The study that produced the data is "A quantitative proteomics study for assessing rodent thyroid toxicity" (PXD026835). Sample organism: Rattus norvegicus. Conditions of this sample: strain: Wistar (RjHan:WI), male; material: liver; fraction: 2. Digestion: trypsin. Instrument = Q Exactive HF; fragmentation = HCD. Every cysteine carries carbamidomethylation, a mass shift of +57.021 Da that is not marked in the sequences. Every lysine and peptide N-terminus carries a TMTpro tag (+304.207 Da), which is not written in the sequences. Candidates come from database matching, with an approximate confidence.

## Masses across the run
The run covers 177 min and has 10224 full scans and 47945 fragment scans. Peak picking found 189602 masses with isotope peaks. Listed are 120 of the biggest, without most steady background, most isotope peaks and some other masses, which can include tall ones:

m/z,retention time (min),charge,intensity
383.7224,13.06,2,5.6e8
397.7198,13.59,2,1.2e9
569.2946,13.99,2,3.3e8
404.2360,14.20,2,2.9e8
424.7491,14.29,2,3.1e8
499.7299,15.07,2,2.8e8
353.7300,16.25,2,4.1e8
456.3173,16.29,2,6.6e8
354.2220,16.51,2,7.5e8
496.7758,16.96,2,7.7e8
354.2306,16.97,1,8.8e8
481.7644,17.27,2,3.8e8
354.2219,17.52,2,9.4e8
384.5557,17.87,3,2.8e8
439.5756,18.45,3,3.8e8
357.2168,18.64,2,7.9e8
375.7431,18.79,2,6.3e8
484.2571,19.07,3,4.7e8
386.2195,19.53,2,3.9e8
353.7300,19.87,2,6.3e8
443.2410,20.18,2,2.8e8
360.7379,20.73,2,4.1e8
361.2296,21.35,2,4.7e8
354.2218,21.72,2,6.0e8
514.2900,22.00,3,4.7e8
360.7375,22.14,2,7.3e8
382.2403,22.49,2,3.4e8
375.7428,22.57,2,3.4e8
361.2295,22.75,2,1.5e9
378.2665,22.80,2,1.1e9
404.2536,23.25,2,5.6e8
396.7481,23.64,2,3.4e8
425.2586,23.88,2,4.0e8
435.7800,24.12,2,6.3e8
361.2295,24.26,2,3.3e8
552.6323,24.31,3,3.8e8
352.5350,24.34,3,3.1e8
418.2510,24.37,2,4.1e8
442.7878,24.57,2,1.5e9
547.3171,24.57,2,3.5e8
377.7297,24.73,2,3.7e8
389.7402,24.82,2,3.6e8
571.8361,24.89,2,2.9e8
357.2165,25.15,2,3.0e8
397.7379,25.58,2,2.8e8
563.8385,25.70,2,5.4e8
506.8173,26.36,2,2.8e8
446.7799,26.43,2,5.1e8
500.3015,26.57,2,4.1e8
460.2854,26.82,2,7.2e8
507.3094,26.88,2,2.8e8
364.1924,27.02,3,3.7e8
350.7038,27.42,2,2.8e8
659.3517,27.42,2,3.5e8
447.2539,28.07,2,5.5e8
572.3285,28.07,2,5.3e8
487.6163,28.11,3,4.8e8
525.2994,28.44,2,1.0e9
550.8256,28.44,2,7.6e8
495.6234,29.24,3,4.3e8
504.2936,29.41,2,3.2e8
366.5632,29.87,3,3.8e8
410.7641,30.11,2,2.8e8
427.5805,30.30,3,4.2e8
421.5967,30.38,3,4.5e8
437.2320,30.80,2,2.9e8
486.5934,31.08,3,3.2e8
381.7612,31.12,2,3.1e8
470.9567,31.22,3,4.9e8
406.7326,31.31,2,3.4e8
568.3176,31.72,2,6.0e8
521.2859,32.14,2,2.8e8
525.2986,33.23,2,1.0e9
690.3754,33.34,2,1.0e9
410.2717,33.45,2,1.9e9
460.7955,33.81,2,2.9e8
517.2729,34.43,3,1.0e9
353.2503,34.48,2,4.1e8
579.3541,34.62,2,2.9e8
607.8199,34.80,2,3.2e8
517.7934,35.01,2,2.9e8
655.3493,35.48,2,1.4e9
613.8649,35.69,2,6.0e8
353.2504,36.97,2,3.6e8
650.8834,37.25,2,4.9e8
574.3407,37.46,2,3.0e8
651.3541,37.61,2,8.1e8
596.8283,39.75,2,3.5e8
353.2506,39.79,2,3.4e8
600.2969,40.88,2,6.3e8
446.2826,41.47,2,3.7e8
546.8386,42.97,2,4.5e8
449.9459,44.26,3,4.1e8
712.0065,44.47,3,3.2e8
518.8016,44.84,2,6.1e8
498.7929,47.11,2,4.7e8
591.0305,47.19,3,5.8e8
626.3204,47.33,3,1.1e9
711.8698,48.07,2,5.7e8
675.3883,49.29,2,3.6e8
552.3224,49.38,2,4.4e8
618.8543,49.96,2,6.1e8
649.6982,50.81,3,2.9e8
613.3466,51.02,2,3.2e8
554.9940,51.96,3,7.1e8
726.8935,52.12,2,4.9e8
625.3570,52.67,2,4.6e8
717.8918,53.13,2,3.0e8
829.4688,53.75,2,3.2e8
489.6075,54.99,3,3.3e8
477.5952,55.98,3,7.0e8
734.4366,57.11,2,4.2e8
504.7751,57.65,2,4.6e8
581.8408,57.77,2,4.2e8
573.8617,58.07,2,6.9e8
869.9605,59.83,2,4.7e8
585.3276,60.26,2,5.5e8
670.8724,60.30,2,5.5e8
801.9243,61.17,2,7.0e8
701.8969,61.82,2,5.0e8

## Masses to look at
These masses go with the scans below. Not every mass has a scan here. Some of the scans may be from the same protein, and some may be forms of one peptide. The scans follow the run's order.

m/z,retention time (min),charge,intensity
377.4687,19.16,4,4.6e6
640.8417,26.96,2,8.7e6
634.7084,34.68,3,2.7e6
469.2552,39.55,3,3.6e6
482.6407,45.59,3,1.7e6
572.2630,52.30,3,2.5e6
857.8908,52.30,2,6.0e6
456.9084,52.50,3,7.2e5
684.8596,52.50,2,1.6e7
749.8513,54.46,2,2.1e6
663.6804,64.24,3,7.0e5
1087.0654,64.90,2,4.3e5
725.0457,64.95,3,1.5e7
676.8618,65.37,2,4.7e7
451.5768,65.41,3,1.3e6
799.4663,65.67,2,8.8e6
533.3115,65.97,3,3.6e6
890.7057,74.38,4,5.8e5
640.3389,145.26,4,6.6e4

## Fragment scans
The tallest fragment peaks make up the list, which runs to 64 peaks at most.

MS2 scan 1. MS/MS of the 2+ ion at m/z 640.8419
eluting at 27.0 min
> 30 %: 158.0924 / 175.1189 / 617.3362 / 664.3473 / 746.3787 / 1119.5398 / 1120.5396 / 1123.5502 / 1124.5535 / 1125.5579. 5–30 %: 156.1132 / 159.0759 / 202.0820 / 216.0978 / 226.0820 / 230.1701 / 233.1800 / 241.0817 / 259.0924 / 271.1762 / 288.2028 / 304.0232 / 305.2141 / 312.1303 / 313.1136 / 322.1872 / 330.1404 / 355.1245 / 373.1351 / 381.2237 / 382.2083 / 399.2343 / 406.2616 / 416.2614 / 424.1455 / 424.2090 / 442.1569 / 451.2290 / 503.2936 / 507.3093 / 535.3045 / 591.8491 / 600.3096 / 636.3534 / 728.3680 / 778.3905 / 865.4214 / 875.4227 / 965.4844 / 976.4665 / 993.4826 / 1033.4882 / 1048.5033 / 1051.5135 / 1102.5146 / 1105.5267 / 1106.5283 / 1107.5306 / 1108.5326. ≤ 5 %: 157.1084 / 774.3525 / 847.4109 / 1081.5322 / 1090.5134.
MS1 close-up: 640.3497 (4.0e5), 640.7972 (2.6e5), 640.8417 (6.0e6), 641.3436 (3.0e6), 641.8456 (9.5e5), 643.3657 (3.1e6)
Possible identities:
  TEENSQLR | 99%
Protein: von Willebrand factor A domain-containing protein 5A (Vwa5a, Q75WE7)
Peak identities:
157.11,y1-H2O
158.09,y1-NH3
175.12,y1
202.08,internal NS
216.10,internal SQ
241.08,internal EE-H2O
259.09,internal EE
271.18,y2-NH3
288.20,y2
305.21,intact tag
312.13,internal NSQ-H2O
330.14,internal NSQ
355.12,internal EEN-H2O
373.14,internal EEN
399.23,y3-NH3
406.26,b1
416.26,y3
503.29,y4
507.31,a2
535.30,b2
600.31,y5-NH3
617.34,y5
636.35,a3
664.35,b3
728.37,y6-H2O
746.38,y6
778.39,b4
847.41,b5-H2O
865.42,b5
875.42,y7
965.48,a6
993.48,b6

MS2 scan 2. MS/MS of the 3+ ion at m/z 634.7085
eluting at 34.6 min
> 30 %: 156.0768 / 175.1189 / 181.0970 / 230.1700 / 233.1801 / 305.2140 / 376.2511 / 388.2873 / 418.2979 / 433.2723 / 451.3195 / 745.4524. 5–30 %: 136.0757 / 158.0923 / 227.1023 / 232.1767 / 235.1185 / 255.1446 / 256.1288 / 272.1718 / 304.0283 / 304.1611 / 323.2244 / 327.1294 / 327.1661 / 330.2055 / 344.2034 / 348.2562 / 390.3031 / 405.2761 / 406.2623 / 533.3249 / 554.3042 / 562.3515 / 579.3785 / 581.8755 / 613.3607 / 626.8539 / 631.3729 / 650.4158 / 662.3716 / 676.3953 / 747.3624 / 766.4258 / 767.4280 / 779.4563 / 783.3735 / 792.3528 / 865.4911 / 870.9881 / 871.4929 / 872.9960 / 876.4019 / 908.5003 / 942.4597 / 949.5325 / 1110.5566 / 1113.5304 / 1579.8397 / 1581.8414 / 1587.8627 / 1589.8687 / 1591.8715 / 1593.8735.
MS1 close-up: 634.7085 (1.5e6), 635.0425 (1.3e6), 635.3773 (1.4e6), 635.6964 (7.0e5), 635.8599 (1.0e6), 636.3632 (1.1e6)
Possible identities:
  QKEEEAQK | 90%
Protein: Protein FAM107B (Fam107b, Q5U4F3)
Peak identities:
305.21,intact tag
405.28,a1
433.27,b1
451.32,y1
562.35,y2-NH3
579.38,y2
626.85,b5²⁺
650.42,y3
662.37,b6²⁺
779.46,y4
908.50,y5

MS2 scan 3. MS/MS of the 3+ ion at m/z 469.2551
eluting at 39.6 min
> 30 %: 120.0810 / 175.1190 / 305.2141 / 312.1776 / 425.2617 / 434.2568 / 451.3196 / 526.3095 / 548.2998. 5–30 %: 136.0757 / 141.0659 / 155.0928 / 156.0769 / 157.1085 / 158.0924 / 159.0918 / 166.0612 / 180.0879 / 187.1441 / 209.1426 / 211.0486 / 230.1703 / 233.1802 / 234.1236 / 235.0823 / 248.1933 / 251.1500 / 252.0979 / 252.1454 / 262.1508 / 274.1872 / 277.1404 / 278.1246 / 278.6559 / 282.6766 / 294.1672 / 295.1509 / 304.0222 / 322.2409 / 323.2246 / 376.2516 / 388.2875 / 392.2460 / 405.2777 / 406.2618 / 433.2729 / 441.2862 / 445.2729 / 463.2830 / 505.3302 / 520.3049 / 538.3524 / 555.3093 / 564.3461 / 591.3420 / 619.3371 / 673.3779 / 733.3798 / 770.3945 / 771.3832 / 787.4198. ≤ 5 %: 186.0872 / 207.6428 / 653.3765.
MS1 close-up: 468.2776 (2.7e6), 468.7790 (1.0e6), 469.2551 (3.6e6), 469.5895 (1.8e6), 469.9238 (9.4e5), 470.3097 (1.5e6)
Possible identities:
  ENANFTIHR | 99%
Protein: von Willebrand factor A domain-containing protein 5A (Vwa5a, Q75WE7)
Peak identities:
120.08,imm. F
157.11,y1-H2O
158.09,y1-NH3
175.12,y1
186.09,internal NA
251.15,internal IH
294.17,y2-H2O
295.15,y2-NH3
305.21,intact tag
312.18,y2
406.26,a1
425.26,y3
434.26,b1
520.30,a2
526.31,y4
548.30,b2
591.34,a3
619.34,b3
673.38,y5
733.38,b4
770.39,y6-NH3
787.42,y6

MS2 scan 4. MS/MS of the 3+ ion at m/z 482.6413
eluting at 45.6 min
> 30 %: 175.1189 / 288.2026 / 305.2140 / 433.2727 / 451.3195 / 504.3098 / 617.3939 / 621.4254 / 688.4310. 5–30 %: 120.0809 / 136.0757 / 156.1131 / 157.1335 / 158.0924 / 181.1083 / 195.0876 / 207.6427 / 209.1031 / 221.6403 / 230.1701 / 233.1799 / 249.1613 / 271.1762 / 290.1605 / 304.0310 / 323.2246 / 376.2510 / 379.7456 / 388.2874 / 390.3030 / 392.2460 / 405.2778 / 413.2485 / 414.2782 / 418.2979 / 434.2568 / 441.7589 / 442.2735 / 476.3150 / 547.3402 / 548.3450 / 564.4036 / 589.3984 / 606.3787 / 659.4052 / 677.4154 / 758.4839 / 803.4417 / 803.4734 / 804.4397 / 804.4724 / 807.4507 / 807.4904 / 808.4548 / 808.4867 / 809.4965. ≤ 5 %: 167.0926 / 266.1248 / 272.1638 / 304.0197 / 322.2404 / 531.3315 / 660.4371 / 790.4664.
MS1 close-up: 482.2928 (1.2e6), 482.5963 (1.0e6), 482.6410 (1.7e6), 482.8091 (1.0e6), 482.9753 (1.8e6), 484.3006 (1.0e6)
Possible identities:
  QALAHGLK | 99%
Protein: Aconitate hydratase, mitochondrial (Aco2, Q9ER34)
Peak identities:
167.09,internal HG-CO
181.11,internal AH-CO
195.09,internal HG
209.10,internal AH
266.12,internal AHG
305.21,intact tag
379.75,y4²⁺
405.28,a1
413.25,b5²⁺
433.27,b1
441.76,b6²⁺
451.32,y1
476.32,a2
504.31,b2
564.40,y2
589.40,a3
617.39,b3
621.43,y3
660.44,a4
688.43,b4
758.48,y4

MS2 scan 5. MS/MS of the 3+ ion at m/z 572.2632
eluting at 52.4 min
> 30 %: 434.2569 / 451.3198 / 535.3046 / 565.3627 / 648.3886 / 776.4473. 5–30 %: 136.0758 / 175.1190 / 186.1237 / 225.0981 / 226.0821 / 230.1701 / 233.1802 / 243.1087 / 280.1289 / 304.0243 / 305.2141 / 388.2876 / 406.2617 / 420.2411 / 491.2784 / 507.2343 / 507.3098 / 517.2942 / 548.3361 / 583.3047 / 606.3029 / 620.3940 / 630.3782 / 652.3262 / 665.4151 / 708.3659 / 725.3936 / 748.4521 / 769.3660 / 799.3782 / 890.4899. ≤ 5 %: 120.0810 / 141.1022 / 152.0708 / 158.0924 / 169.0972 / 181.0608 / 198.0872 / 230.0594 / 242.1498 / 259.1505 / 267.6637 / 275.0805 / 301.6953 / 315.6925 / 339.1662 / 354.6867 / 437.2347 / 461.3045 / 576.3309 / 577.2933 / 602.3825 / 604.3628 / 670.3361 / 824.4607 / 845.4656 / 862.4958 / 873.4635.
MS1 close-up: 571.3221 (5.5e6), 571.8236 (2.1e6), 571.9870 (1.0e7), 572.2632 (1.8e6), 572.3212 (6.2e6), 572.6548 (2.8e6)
Possible identities:
  DYSEM[+15.9949]YVTCAR | 90%
Protein: Regucalcin (Rgn, Q03336)
Peak identities:
136.08,imm. Y
158.09,y1-NH3
175.12,y1
305.21,intact tag
420.24,b1
507.23,y4
583.30,b2
606.30,y5
652.33,b3-H2O
670.34,b3
769.37,y6
799.38,b4

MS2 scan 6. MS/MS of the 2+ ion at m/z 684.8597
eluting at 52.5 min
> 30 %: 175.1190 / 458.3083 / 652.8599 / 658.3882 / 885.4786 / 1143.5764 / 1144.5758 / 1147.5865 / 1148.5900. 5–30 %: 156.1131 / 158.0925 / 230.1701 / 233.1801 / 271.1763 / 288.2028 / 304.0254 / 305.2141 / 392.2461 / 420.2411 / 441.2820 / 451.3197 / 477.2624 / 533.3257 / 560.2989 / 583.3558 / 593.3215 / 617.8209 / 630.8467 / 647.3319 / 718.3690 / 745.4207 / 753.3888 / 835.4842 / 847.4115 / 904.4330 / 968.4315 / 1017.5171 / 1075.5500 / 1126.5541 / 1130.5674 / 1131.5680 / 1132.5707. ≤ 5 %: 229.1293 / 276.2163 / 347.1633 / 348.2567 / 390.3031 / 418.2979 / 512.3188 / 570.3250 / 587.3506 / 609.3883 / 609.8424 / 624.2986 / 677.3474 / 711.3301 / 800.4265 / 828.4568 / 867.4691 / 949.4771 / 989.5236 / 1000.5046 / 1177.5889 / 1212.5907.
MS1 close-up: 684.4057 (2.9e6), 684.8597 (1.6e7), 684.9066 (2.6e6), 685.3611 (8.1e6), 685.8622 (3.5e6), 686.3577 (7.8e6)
Possible identities:
  DGM[+15.9949]SAEGLLR | 99%
Protein: Regucalcin (Rgn, Q03336)
Peak identities:
158.09,y1-NH3
175.12,y1
271.18,y2-NH3
288.20,y2
305.21,intact tag
392.25,a1
420.24,b1
441.28,y4-NH3
458.31,y4
477.26,b2
560.30,b3-CH4SO
570.33,y5-NH3
587.35,y5
624.30,b3
647.33,b4-CH4SO
652.86,parent-CH4SO²⁺
658.39,y6
711.33,b4
718.37,b5-CH4SO
745.42,y7
828.46,y8-CH4SO
847.41,b6-CH4SO
885.48,y9-CH4SO
904.43,b7-CH4SO
949.48,y9
968.43,b7
1017.52,b8-CH4SO

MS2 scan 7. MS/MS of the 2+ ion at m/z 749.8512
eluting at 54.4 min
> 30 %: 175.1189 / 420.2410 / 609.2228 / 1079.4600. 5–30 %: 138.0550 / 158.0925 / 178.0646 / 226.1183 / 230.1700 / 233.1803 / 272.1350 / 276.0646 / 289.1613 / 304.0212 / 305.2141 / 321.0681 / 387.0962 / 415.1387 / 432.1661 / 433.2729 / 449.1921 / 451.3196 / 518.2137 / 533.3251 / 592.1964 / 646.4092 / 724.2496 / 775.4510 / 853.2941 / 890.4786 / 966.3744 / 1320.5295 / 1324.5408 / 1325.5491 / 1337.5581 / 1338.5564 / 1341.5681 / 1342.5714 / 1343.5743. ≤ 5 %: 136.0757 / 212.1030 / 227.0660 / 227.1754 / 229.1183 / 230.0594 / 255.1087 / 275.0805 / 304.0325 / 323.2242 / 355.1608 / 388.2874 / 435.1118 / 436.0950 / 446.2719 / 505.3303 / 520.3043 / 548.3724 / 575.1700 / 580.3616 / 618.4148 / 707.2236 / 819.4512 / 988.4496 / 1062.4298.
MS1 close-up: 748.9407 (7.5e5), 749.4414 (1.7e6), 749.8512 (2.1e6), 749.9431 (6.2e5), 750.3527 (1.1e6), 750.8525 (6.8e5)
Possible identities:
  DLLEDCCNR | 99%
Protein: Afamin (Afm, P36953)
Peak identities:
158.09,y1-NH3
175.12,y1
227.18,internal LL
272.14,y2-NH3
275.08,internal CN
276.06,internal DC
289.16,y2
305.21,intact tag
321.07,internal CC
420.24,b1
432.17,y3-NH3
435.11,internal CCN
436.10,internal DCC
449.19,y3
505.33,a2
533.33,b2
592.20,y4-NH3
609.22,y4
618.41,a3
646.41,b3
707.22,y5-NH3
724.25,y5
775.45,b4
853.29,y6
890.48,b5
966.37,y7
1062.43,y8-NH3
1079.46,y8

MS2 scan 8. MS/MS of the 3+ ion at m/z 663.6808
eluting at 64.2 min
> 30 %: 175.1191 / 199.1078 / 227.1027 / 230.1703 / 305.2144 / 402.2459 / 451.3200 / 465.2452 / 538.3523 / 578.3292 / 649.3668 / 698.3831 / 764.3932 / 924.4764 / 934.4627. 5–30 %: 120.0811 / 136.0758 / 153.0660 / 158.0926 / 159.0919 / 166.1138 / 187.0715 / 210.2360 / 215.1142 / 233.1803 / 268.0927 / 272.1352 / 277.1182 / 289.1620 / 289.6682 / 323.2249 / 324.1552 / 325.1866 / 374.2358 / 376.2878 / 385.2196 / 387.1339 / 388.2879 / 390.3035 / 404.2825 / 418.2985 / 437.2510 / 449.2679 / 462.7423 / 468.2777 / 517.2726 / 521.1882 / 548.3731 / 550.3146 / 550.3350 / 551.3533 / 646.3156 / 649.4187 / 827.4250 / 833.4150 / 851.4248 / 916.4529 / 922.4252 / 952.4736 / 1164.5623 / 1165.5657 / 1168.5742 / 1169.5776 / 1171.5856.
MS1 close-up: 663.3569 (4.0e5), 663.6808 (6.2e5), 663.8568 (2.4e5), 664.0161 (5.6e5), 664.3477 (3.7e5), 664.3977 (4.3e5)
Possible identities:
  CLADSTLPECSK | 99%
Protein: Afamin (Afm, P36953)
Peak identities:
305.21,intact tag
387.13,internal PEC
437.25,a1
451.32,y1
462.74,y5²⁺
465.25,b1
538.35,y2
550.34,a2
578.33,b2
649.37,b3
698.38,y3
764.39,b4
827.43,y4
833.42,b5-H2O
851.42,b5
924.48,y5
934.46,b6-H2O
952.47,b6

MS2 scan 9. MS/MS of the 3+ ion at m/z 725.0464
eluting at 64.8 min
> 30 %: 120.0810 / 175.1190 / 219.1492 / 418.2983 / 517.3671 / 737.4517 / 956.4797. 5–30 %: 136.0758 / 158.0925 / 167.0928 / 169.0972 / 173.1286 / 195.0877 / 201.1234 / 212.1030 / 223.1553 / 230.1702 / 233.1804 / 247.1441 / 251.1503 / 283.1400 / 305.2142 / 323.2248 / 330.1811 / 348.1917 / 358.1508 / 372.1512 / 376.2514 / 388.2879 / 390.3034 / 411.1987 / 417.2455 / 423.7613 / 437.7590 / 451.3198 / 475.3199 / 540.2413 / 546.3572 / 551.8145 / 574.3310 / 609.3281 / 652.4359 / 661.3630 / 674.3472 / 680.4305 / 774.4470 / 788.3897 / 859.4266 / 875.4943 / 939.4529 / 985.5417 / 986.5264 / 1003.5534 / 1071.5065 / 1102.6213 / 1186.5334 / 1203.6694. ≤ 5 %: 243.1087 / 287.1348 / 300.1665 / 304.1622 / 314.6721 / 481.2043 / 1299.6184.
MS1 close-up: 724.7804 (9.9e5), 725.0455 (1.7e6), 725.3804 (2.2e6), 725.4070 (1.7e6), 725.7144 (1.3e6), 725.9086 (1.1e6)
Possible identities:
  IVYGHLDDPANQEIER | 99%
Protein: Aconitate hydratase, mitochondrial (Aco2, Q9ER34)
Peak identities:
136.08,imm. Y
158.09,y1-NH3
167.09,internal GH-CO
169.10,internal PA
175.12,y1
195.09,internal GH
223.16,internal HL-CO
243.11,internal NQ
251.15,internal HL
283.14,internal PAN
287.13,y2-NH3
304.16,y2
305.21,intact tag
358.15,internal YGH
372.15,internal NQE
390.30,a1
411.20,internal PANQ
417.25,y3
418.30,b1
437.76,b5²⁺
481.20,internal HLDD
517.37,b2
540.24,internal PANQE
551.81,b7²⁺
609.33,b8²⁺
652.44,a3
674.35,y5
680.43,b3
737.45,b4
788.39,y6
859.43,y7
939.45,y8-NH3
956.48,y8
1071.51,y9
1102.62,b7
1186.53,y10
1299.62,y11

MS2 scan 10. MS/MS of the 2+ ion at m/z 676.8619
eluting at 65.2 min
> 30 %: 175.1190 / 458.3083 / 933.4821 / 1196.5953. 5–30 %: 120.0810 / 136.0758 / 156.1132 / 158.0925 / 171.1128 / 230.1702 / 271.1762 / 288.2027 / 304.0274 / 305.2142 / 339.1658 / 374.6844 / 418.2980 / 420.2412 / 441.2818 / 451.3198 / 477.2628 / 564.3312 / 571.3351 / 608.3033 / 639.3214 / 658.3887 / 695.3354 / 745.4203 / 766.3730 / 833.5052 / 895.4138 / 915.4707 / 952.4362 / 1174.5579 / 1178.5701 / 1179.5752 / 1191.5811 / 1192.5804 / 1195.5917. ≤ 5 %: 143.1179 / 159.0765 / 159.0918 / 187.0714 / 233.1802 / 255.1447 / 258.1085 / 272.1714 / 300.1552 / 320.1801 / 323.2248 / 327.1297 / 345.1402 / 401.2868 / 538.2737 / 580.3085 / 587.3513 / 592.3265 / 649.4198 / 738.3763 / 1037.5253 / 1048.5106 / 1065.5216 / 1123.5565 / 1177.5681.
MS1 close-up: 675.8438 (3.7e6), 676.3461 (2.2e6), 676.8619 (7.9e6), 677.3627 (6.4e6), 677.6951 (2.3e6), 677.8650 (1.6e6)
Against scan 6, this peptide measures about 16.00 Da lighter. Shared peaks include that scan's b1, b2, y1, y2, y4, y5, y6 and y7. Moved by the same mass: scan 6's b3 to 608.30, b4 to 695.34, b7 to 952.44, y9 to 933.48.
Possible identities:
  DGMSAEGLLR | 99%
Protein: Regucalcin (Rgn, Q03336)
Peak identities:
143.12,internal GL-CO
158.09,y1-NH3
159.08,internal SA
171.11,internal GL
175.12,y1
187.07,internal EG
258.11,internal AEG
271.18,y2-NH3
288.20,y2
300.16,internal EGL
305.21,intact tag
345.14,internal SAEG
401.29,y3
420.24,b1
441.28,y4-NH3
458.31,y4
477.26,b2
580.31,a3
587.35,y5
608.30,b3
658.39,y6
695.34,b4
738.38,a5
745.42,y7
766.37,b5
895.41,b6
915.47,y9-H2O
933.48,y9
952.44,b7
1037.53,a8
1065.52,b8

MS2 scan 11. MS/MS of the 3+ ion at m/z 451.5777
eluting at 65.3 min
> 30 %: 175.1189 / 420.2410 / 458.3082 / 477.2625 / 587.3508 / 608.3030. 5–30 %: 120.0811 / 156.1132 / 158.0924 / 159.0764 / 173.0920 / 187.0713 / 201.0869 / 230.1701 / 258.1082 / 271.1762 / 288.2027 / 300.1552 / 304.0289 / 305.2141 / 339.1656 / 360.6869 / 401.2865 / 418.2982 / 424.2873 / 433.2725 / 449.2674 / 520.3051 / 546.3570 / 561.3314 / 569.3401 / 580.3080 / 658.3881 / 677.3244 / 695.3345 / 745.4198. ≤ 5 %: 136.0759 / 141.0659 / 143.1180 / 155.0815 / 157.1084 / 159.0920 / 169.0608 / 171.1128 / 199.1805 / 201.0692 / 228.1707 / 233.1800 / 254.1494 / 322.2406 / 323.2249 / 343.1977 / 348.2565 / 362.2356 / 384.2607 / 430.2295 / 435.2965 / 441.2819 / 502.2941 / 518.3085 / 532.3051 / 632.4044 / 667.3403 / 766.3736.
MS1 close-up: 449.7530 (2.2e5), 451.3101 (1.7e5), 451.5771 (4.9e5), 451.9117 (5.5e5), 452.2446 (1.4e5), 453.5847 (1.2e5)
The same neutral mass as scan 10, in a different charge state and at about the same time. The peaks in common include that scan's b5, y1, y2, y3, y4, y5, y6 and y7.
Possible identities:
  DGMSAEGLLR | 99%
Protein: Regucalcin (Rgn, Q03336)
Peak identities:
141.07,internal SA-H2O
143.12,internal GL-CO
157.11,y1-H2O
158.09,y1-NH3
159.08,internal SA
169.06,internal EG-H2O
171.11,internal GL
173.09,internal AE-CO
175.12,y1
187.07,internal EG
201.09,internal AE
258.11,internal AEG
271.18,y2-NH3
288.20,y2
300.16,internal EGL
305.21,intact tag
384.26,y3-NH3
401.29,y3
420.24,b1
441.28,y4-NH3
449.27,a2
458.31,y4
477.26,b2
569.34,y5-H2O
580.31,a3
587.35,y5
608.30,b3
658.39,y6
667.34,a4
677.32,b4-H2O
695.33,b4
745.42,y7
766.37,b5

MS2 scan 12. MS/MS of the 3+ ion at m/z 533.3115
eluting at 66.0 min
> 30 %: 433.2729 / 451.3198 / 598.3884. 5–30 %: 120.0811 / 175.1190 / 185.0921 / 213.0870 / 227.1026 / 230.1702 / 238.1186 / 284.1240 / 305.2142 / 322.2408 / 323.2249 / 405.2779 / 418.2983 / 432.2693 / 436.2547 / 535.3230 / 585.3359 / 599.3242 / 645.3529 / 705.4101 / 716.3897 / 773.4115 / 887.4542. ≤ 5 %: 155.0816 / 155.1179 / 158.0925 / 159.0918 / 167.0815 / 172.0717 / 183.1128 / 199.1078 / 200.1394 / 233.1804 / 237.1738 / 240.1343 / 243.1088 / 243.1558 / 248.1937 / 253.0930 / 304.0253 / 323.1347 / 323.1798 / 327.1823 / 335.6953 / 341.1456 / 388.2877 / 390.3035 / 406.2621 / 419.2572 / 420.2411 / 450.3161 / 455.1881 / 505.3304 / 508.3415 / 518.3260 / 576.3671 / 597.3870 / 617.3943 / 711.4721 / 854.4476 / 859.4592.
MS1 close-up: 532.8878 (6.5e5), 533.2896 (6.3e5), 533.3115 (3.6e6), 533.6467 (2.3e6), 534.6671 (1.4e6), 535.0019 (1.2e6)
Possible identities:
  QPDAGNIFK | 99%
Protein: Regucalcin (Rgn, Q03336)
Peak identities:
120.08,imm. F
172.07,internal GN
185.09,internal PD-CO
213.09,internal PD
243.11,internal AGN
284.12,internal PDA
305.21,intact tag
341.15,internal PDAG
405.28,a1
433.27,b1
451.32,y1
455.19,internal PDAGN
598.39,y2
645.35,b3
711.47,y3
716.39,b4
773.41,b5
859.46,a6
887.45,b6

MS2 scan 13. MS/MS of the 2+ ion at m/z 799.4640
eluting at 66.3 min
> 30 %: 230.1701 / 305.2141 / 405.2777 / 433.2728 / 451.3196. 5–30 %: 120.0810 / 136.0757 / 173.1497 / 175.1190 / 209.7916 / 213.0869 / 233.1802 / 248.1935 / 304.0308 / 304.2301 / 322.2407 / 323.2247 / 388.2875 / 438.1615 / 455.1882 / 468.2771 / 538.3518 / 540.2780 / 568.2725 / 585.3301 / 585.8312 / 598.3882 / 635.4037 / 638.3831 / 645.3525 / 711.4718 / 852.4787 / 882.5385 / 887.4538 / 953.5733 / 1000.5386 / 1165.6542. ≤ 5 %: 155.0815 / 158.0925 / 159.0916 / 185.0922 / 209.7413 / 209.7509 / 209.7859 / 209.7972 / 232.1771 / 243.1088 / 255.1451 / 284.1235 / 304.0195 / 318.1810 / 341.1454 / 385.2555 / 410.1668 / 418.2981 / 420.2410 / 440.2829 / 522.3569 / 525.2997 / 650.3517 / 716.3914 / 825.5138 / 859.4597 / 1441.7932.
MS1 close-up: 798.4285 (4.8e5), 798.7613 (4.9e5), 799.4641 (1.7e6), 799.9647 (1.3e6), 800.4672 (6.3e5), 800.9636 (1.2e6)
Same neutral mass as scan 12, at another charge and at about the same time. The peaks in common include that scan's b1, b3, b4, b6, y1, y2 and y3.
Possible identities:
  QPDAGNIFK | 99%
Protein: Regucalcin (Rgn, Q03336)
Peak identities:
120.08,imm. F
185.09,internal PD-CO
213.09,internal PD
243.11,internal AGN
284.12,internal PDA
305.21,intact tag
341.15,internal PDAG
405.28,a1
433.27,b1
451.32,y1
455.19,internal PDAGN
568.27,internal PDAGNI
598.39,y2
645.35,b3
711.47,y3
716.39,b4
825.51,y4
859.46,a6
882.54,y5
887.45,b6
953.57,y6
1000.54,b7
1165.65,y8

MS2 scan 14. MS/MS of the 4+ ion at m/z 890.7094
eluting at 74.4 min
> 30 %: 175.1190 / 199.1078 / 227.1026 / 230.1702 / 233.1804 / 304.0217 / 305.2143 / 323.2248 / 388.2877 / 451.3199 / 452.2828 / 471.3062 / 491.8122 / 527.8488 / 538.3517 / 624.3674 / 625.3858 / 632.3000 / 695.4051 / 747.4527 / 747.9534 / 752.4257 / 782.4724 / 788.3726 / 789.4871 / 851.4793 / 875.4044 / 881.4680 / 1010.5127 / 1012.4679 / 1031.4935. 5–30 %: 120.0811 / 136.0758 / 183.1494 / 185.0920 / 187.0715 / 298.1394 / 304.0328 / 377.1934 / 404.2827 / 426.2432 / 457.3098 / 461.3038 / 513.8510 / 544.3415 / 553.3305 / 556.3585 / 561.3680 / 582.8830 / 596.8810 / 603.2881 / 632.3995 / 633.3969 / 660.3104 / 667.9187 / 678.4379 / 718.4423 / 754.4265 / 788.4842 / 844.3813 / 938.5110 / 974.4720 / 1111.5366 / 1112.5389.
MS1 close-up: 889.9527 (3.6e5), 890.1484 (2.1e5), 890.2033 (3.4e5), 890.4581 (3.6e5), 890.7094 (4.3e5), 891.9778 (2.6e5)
Possible identities:
  FTAAGEECGNIQKPEACFSPESSK selected as M+3 | 85%
Protein: Afamin (Afm, P36953)
Peak identities:
120.08,imm. F
298.14,internal PEA
305.21,intact tag
426.24,y5²⁺
451.32,y1
452.28,b1
538.35,y2
553.33,b2
624.37,b3
625.39,y3
695.41,b4
752.43,b5
754.43,y4
851.48,y5
881.47,b6
938.51,y6
1010.51,b7

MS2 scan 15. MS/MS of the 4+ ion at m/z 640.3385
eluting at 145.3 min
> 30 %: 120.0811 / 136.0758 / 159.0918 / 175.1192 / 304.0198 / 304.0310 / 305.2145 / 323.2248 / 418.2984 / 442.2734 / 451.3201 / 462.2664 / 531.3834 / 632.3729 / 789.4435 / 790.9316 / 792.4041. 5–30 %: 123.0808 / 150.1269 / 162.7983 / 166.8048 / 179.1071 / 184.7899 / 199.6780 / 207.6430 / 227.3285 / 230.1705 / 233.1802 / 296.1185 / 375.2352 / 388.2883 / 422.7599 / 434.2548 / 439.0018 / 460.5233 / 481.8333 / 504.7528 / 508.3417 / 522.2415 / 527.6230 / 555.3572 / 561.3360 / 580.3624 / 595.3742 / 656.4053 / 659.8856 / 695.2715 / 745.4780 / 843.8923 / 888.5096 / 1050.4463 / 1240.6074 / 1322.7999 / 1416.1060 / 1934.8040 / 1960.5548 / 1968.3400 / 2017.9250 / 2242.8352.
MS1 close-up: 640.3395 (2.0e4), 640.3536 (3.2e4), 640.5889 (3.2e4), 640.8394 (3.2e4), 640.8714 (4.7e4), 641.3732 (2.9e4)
Possible identities: no confident match

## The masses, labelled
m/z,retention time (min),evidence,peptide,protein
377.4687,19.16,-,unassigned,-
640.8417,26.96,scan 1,TEENSQLR,Vwa5a
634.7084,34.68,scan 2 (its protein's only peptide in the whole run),QKEEEAQK,Fam107b (rests on one peptide)
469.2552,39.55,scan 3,ENANFTIHR,Vwa5a
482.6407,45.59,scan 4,QALAHGLK,Aco2
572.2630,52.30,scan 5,DYSEM[+15.9949]YVTCAR,Rgn
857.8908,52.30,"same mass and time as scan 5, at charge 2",DYSEM[+15.9949]YVTCAR,Rgn
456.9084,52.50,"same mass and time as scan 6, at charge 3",DGM[+15.9949]SAEGLLR,Rgn
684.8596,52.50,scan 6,DGM[+15.9949]SAEGLLR,Rgn
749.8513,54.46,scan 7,DLLEDCCNR,Afm
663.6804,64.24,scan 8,CLADSTLPECSK,Afm
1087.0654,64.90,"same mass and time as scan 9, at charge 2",IVYGHLDDPANQEIER,Aco2
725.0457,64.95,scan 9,IVYGHLDDPANQEIER,Aco2
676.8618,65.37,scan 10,DGMSAEGLLR,Rgn
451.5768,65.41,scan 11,DGMSAEGLLR,Rgn
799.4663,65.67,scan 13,QPDAGNIFK,Rgn
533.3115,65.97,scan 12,QPDAGNIFK,Rgn
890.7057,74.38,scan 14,FTAAGEECGNIQKPEACFSPESSK selected as M+3,Afm
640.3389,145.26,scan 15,unassigned,-

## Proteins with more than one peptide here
- Scans 1 and 3: 2 peptides of von Willebrand factor A domain-containing protein 5A (Vwa5a, Q75WE7). These scans cover residues 298-305 and 539-547 of its 822 residues.
- Scans 4 and 9: 2 peptides of Aconitate hydratase, mitochondrial (Aco2, Q9ER34). These scans cover residues 69-84 and 402-409 of its 780 residues.
- Scans 5, 6, 10, 11, 12 and 13: 3 peptides of Regucalcin (Rgn, Q03336). These scans cover residues 254-283 of its 299 residues.
- Scans 7, 8 and 14: 3 peptides of Afamin (Afm, P36953). These scans cover residues 77-88, 379-387 and 573-596 of its 608 residues.